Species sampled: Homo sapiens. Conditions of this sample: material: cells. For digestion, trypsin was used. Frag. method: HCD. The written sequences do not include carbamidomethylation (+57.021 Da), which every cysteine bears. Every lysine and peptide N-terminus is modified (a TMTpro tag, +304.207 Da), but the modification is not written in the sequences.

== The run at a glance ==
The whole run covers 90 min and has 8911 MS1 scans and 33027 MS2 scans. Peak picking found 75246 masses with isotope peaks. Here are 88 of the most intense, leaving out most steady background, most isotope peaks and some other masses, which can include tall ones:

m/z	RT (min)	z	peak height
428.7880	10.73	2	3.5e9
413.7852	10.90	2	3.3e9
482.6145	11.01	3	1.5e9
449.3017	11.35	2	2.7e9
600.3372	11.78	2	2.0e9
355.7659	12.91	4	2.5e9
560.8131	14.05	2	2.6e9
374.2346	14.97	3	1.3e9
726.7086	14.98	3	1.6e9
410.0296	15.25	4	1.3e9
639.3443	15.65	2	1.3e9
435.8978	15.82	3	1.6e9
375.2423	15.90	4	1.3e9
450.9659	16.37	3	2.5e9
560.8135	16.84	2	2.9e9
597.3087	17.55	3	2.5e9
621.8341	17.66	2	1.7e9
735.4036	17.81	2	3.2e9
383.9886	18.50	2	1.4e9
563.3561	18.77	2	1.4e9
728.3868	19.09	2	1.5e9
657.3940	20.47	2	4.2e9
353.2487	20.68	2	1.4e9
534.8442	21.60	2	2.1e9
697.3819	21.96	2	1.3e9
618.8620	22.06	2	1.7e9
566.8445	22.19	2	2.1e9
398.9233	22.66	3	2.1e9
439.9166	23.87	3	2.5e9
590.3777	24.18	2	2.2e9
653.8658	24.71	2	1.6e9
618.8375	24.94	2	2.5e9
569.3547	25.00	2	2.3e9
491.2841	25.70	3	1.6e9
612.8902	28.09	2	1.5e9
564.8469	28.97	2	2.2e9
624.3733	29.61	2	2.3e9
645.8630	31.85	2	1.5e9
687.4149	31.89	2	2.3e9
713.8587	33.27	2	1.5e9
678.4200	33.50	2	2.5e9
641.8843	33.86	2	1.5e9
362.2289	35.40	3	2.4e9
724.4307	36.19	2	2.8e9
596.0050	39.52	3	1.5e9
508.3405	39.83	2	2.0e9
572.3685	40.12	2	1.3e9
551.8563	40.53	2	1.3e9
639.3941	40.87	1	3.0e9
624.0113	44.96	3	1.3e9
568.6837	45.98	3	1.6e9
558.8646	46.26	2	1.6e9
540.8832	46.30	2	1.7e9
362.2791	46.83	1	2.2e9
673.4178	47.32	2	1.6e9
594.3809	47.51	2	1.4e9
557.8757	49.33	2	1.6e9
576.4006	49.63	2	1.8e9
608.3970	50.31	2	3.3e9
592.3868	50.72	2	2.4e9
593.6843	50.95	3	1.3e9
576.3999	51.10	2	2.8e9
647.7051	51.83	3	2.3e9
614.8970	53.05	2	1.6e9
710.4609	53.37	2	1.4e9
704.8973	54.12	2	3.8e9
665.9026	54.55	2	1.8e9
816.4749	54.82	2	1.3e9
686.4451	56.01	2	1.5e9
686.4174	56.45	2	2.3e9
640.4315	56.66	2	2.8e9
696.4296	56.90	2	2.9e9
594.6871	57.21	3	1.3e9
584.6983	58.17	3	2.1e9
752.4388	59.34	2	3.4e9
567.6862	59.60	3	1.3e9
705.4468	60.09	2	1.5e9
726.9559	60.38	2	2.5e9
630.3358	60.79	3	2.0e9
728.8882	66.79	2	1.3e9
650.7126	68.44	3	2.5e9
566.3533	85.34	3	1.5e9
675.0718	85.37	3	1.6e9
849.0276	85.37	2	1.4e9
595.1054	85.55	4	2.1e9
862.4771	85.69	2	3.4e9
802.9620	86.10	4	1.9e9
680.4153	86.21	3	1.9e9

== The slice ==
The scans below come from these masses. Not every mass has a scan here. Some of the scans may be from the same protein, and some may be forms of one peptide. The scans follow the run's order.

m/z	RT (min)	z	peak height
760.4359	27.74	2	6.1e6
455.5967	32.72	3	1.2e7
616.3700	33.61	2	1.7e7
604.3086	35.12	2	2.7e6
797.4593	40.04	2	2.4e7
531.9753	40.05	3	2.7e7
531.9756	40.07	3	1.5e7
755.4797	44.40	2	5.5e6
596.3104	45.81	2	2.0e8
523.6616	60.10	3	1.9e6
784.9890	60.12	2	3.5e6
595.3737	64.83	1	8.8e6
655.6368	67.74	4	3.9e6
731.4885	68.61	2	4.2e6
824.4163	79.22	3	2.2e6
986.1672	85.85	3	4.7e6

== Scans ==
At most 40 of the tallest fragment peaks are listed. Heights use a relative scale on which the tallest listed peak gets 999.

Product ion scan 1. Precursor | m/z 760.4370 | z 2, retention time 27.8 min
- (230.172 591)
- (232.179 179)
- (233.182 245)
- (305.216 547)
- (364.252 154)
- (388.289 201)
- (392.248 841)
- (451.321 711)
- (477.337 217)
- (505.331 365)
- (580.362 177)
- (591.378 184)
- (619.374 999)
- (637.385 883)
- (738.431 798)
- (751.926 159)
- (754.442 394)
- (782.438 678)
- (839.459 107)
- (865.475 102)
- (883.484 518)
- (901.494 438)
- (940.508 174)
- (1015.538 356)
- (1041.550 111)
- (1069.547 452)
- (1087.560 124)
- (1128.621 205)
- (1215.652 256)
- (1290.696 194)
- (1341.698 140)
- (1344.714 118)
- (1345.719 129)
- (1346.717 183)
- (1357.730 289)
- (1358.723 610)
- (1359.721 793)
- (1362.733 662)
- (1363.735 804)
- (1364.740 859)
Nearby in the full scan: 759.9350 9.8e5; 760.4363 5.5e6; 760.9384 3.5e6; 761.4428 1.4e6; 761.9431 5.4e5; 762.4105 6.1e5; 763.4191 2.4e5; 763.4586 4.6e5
Fragment matches: 305.22 -> intact tag; 364.25 -> a1; 392.25 -> b1; 451.32 -> y1; 477.34 -> a2; 505.33 -> b2; 580.36 -> y2; 591.38 -> a3; 619.37 -> b3; 637.39 -> y3; 738.43 -> y4; 751.93 -> parent-NH3²⁺; 754.44 -> a4; 782.44 -> b4; 865.48 -> b5-H2O; 883.48 -> b5; 901.49 -> y5; 940.51 -> b6; 1015.54 -> y6; 1041.55 -> a7; 1069.55 -> b7; 1128.62 -> y7
Candidate: SLNYTGEK
Confidence in the match: 0.99
From: Fanconi anemia group I protein (FANCI, Q9NVI1)

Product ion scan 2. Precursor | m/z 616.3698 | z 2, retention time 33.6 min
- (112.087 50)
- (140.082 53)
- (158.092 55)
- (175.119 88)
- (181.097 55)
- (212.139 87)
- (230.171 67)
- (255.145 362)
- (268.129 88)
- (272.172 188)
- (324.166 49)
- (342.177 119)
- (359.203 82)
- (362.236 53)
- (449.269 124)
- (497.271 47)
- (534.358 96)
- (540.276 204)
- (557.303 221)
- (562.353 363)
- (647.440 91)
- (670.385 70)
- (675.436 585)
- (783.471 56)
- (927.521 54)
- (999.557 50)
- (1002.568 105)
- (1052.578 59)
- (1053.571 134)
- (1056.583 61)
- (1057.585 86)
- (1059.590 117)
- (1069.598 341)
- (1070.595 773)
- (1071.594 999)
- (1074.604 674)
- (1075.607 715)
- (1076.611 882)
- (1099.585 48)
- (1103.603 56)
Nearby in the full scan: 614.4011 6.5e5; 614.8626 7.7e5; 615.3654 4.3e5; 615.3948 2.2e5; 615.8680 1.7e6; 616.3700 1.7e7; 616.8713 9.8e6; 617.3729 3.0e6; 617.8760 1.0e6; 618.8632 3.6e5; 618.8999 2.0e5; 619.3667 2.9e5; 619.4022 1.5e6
Fragment matches: 112.09 -> R-NH3 immonium; 158.09 -> y1-NH3; 175.12 -> y1; 255.15 -> y2-NH3; 272.17 -> y2; 342.18 -> y3-NH3; 359.20 -> y3; 362.24 -> b1; 449.27 -> b2; 534.36 -> a3; 540.28 -> y5-NH3; 557.30 -> y5; 562.35 -> b3; 647.44 -> a4; 670.39 -> y6; 675.44 -> b4; 783.47 -> y7
Candidate: GSLLPTSPR
Confidence in the match: 0.99
From: Isoform 2 of Bromodomain-containing protein 8 (BRD8, Q9H0E9-2) (or a close relative)

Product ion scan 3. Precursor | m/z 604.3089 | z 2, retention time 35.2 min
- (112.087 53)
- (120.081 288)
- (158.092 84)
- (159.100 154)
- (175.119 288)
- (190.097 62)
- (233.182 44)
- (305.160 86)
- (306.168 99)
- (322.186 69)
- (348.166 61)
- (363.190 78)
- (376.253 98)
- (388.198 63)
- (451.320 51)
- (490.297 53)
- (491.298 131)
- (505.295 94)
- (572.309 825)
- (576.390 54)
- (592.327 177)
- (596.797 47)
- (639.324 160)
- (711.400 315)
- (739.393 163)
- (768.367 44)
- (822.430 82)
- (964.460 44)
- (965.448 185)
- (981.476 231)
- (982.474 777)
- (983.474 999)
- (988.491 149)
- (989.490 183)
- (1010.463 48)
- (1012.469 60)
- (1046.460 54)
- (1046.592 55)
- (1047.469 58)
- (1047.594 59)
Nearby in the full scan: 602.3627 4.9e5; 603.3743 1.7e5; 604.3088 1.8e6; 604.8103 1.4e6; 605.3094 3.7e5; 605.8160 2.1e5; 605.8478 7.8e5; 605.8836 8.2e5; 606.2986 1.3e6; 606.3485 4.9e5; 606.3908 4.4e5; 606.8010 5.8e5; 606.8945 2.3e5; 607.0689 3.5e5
Fragment matches: 112.09 -> R-NH3 immonium; 120.08 -> F immonium; 158.09 -> y1-NH3; 175.12 -> y1; 305.16 -> y2-NH3; 322.19 -> y2; 376.25 -> b1; 505.30 -> b2; 572.31 -> parent-CH4SO²⁺; 592.33 -> b3; 639.32 -> y5-CH4SO; 711.40 -> a4; 739.39 -> b4; 768.37 -> y6-CH4SO; 822.43 -> b5-CH4SO
Candidate: AESFM(+15.99)FR
Confidence in the match: 0.99
From: S-methyl-5'-thioadenosine phosphorylase (MTAP, Q13126)

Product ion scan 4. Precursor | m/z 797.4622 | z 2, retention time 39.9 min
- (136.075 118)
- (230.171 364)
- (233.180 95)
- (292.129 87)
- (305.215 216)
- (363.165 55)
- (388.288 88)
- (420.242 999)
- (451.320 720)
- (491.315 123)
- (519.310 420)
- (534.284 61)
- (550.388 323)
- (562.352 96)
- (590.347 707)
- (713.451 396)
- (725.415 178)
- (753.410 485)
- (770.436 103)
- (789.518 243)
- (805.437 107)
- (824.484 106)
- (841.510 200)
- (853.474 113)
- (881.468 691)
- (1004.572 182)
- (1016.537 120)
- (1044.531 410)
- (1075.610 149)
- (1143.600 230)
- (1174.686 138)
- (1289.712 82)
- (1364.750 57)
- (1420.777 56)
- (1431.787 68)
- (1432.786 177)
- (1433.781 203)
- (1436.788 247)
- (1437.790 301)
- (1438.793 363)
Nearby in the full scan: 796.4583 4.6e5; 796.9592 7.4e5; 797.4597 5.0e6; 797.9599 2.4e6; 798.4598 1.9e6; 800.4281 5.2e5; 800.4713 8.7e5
Fragment matches: 136.08 -> Y immonium; 292.13 -> internal YQ; 305.22 -> intact tag; 363.17 -> internal AYQ; 420.24 -> b1; 451.32 -> y1; 491.32 -> a2; 519.31 -> b2; 550.39 -> y2; 562.35 -> a3; 590.35 -> b3; 713.45 -> y3; 725.42 -> a4; 753.41 -> b4; 824.48 -> y4-NH3; 841.51 -> y4; 853.47 -> a5; 881.47 -> b5; 1004.57 -> y5; 1016.54 -> a6; 1044.53 -> b6; 1075.61 -> y6; 1143.60 -> b7; 1174.69 -> y7
Candidate: DVAYQYVK
Confidence in the match: 0.99
From: Single-stranded DNA-binding protein, mitochondrial (SSBP1, Q04837)

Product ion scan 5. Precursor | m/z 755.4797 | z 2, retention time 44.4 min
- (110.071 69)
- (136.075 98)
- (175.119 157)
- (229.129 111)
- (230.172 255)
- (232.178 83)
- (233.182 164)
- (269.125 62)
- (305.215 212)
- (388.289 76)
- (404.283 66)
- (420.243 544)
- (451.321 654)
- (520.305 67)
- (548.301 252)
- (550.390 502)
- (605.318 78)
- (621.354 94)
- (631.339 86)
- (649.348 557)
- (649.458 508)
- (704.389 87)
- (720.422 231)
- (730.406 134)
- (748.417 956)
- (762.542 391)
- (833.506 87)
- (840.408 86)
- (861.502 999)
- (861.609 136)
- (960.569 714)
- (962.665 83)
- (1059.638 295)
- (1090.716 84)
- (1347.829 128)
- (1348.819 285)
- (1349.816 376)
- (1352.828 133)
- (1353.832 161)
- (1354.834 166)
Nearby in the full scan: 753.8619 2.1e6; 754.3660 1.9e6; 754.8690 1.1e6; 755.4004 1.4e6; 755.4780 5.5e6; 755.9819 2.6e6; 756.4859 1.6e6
Fragment matches: 305.22 -> intact tag; 420.24 -> b1; 451.32 -> y1; 520.31 -> a2; 548.30 -> b2; 550.39 -> y2; 621.35 -> a3; 631.34 -> b3-H2O; 649.35 -> b3; 649.46 -> y3; 720.42 -> a4; 730.41 -> b4-H2O; 748.42 -> b4; 762.54 -> y4; 833.51 -> a5; 861.50 -> b5; 861.61 -> y5; 960.57 -> b6; 962.67 -> y6; 1059.64 -> b7; 1090.72 -> y7
Candidate: DQTVIVVK
Confidence in the match: 0.99
From: Transcription factor E2F3 (E2F3, O00716)

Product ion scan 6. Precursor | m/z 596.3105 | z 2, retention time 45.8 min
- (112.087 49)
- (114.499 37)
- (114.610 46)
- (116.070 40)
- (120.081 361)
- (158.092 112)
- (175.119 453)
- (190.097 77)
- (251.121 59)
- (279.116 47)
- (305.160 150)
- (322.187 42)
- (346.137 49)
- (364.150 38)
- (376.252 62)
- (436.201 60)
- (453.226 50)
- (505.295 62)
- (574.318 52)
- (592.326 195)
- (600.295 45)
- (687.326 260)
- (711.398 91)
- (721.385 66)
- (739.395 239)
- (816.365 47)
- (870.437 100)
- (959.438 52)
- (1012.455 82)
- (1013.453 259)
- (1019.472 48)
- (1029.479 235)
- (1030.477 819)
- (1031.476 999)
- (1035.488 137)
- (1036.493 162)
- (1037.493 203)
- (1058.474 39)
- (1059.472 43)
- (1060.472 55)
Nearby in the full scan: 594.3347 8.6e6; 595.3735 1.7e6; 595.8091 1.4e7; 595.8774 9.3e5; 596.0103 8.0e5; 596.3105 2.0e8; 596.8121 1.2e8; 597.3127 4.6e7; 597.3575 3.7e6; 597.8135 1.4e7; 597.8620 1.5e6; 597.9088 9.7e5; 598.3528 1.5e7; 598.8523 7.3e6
Relative to scan 3, the neutral mass is about 16.00 Da lighter. Shared peaks include scan 3's b1, b2, b3, b4, y1 and y2.
Fragment matches: 112.09 -> R-NH3 immonium; 120.08 -> F immonium; 158.09 -> y1-NH3; 175.12 -> y1; 305.16 -> y2-NH3; 322.19 -> y2; 346.14 -> internal ESF-H2O; 364.15 -> internal ESF; 376.25 -> b1; 436.20 -> y3-NH3; 453.23 -> y3; 505.30 -> b2; 574.32 -> b3-H2O; 592.33 -> b3; 600.30 -> y4; 687.33 -> y5; 711.40 -> a4; 721.39 -> b4-H2O; 739.40 -> b4; 816.37 -> y6; 870.44 -> b5
Candidate: AESFMFR
Confidence in the match: 0.99
From: S-methyl-5'-thioadenosine phosphorylase (MTAP, Q13126)

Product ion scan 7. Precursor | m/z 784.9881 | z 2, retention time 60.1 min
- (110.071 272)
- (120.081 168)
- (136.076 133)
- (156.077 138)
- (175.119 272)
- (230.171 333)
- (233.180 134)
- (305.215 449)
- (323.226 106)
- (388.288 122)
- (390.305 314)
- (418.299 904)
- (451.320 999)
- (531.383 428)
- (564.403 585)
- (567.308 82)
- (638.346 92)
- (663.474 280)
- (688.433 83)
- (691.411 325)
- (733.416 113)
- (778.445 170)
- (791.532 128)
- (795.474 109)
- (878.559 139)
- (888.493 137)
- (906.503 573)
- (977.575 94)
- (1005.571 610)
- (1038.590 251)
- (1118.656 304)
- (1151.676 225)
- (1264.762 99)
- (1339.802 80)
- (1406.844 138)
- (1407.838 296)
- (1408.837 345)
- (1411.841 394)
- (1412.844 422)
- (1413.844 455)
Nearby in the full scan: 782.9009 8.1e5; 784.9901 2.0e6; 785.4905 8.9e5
Fragment matches: 305.22 -> intact tag; 390.31 -> a1; 418.30 -> b1; 451.32 -> y1; 531.38 -> b2; 564.40 -> y2; 663.47 -> y3; 691.41 -> b3; 778.45 -> b4; 791.53 -> y4; 878.56 -> y5; 888.49 -> b5-H2O; 906.50 -> b5; 977.58 -> a6; 1005.57 -> b6; 1038.59 -> y6; 1118.66 -> b7; 1151.68 -> y7
Candidate: LLCSQVLK
Confidence in the match: 0.99
From: COMM domain-containing protein 4 (COMMD4, Q9H0A8)

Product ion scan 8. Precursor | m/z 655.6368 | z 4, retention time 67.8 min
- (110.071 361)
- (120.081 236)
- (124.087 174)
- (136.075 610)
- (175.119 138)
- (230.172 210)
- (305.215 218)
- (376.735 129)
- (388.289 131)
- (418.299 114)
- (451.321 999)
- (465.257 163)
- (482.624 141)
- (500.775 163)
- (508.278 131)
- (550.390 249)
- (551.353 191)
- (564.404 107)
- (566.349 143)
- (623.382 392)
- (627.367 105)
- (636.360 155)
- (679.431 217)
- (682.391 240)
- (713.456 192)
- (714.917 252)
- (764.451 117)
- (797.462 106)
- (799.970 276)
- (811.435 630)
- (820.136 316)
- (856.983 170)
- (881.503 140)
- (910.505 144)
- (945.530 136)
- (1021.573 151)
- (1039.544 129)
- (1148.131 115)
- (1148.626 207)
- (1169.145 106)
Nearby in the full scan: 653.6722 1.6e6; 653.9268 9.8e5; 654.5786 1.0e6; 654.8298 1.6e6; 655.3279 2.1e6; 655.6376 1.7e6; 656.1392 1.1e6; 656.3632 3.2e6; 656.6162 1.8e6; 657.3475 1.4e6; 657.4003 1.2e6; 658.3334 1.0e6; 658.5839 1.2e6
Against scan 4, the neutral mass is about 1025.61 Da heavier. The peaks in common include that scan's y1, y2 and y3.
Fragment matches: 120.08 -> F immonium; 136.08 -> Y immonium; 305.22 -> intact tag; 418.30 -> b1; 451.32 -> y1; 482.62 -> b10³⁺; 550.39 -> y2; 636.36 -> b14³⁺; 713.46 -> y3; 714.92 -> b10-NH3²⁺; 764.45 -> b11-NH3²⁺; 799.97 -> b12-NH3²⁺; 856.98 -> y12²⁺; 881.50 -> b13-NH3²⁺; 945.53 -> b14-NH3²⁺
Candidate: ISVFRPGLRDVAYQYVK
Confidence in the match: 0.80
Close rivals: other (0.20)
From: Single-stranded DNA-binding protein, mitochondrial (SSBP1, Q04837), if the peptide is right

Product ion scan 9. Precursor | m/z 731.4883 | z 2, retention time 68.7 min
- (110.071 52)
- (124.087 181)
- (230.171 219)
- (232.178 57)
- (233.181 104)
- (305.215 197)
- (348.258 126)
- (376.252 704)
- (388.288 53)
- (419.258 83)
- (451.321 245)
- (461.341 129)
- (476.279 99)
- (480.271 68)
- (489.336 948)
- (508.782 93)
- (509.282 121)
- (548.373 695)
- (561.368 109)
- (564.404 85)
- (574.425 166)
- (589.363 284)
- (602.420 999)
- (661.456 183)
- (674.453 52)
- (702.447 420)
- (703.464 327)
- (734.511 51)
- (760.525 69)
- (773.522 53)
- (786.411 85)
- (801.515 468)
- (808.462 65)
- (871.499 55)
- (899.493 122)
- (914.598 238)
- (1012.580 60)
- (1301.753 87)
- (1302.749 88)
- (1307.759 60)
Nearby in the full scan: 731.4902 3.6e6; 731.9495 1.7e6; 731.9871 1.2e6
Fragment matches: 305.22 -> intact tag; 419.26 -> b1; 451.32 -> y1; 476.28 -> b2; 548.37 -> y2; 561.37 -> a3; 589.36 -> b3; 661.46 -> y3; 674.45 -> a4; 702.45 -> b4; 760.53 -> y4; 773.52 -> a5; 801.52 -> b5; 914.60 -> b6
Candidate: NGLLVLPK
Confidence in the match: 0.99
From: Fanconi anemia group J protein (BRIP1, Q9BX63)

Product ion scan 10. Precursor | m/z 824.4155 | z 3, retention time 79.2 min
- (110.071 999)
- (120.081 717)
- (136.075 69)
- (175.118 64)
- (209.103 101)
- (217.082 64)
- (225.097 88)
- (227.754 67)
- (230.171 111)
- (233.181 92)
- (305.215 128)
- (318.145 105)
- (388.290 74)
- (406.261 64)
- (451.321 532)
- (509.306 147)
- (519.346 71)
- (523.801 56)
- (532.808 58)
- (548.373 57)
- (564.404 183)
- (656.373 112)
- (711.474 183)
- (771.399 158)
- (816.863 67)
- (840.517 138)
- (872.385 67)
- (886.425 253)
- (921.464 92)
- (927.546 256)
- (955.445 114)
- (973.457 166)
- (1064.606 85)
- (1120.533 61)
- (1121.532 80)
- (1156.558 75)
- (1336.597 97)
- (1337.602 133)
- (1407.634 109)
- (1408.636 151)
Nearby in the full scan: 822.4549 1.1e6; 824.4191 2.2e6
Fragment matches: 110.07 -> H immonium; 120.08 -> F immonium; 209.10 -> internal AH; 217.08 -> internal SE; 225.10 -> internal HS; 305.22 -> intact tag; 451.32 -> y1; 509.31 -> b2; 523.80 -> y6-H2O²⁺; 532.81 -> y6²⁺; 564.40 -> y2; 656.37 -> b3; 711.47 -> y3; 771.40 -> b4; 840.52 -> y4; 886.43 -> b5; 927.55 -> y5; 955.45 -> b6-H2O; 973.46 -> b6; 1064.61 -> y6; 1120.53 -> b7; 1121.53 -> b7 13C; 1336.60 -> b9; 1337.60 -> b9 13C; 1407.63 -> b10; 1408.64 -> b10 13C
Candidate: GFFDDSFSEAHSEFLK
Confidence in the match: 0.99
From: Protein disulfide-isomerase A3 (PDIA3, P30101)

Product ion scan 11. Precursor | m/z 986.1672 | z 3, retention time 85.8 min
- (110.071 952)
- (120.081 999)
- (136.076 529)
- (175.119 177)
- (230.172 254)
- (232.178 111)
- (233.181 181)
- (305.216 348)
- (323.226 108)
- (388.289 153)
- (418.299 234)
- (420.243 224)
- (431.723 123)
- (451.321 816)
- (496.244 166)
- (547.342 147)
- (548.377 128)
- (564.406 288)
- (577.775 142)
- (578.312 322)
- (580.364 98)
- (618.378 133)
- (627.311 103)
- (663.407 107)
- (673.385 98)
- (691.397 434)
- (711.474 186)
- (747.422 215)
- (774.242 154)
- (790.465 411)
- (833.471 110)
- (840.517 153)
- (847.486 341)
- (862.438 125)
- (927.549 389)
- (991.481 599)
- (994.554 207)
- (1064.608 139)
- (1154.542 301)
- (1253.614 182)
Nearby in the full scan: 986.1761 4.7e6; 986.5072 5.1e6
Compared with scan 10, this peptide measures about 485.26 Da heavier. Recurring here: that scan's y1, y2, y3, y4, y5 and y6. Moved by the same mass: scan 10's b2 to 994.55 (b7 here).
Fragment matches: 110.07 -> H immonium; 120.08 -> F immonium; 305.22 -> intact tag; 420.24 -> b1; 451.32 -> y1; 564.41 -> y2; 578.31 -> b3; 673.39 -> b4-H2O; 691.40 -> b4; 711.47 -> y3; 790.47 -> b5; 840.52 -> y4; 847.49 -> b6; 927.55 -> y5; 994.55 -> b7; 1064.61 -> y6
Candidate: DASIVGFFDDSFSEAHSEFLK
Confidence in the match: 0.99
From: Protein disulfide-isomerase A3 (PDIA3, P30101)

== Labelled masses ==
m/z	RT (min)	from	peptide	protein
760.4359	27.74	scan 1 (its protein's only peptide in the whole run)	SLNYTGEK	FANCI (rests on one peptide)
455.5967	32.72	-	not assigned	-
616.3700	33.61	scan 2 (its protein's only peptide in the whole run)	GSLLPTSPR	BRD8 (or a close relative) (rests on one peptide)
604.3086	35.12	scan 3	AESFM(+15.99)FR	MTAP
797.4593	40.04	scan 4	DVAYQYVK	SSBP1
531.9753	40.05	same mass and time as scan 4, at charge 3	DVAYQYVK	SSBP1
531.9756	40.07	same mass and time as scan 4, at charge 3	DVAYQYVK	SSBP1
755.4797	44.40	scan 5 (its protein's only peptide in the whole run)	DQTVIVVK	E2F3 (rests on one peptide)
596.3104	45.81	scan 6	AESFMFR	MTAP
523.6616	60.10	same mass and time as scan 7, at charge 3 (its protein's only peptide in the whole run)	LLCSQVLK	COMMD4 (rests on one peptide)
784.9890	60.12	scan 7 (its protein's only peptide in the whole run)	LLCSQVLK	COMMD4 (rests on one peptide)
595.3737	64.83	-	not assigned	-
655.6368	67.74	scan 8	ISVFRPGLRDVAYQYVK (uncertain)	SSBP1, if the peptide is right
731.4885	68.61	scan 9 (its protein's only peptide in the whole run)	NGLLVLPK	BRIP1 (rests on one peptide)
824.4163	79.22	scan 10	GFFDDSFSEAHSEFLK	PDIA3
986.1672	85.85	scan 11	DASIVGFFDDSFSEAHSEFLK	PDIA3

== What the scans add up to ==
- Scans 10 and 11: 2 peptides of Protein disulfide-isomerase A3 (PDIA3, P30101). These scans cover residues 153-173 of its 505 residues.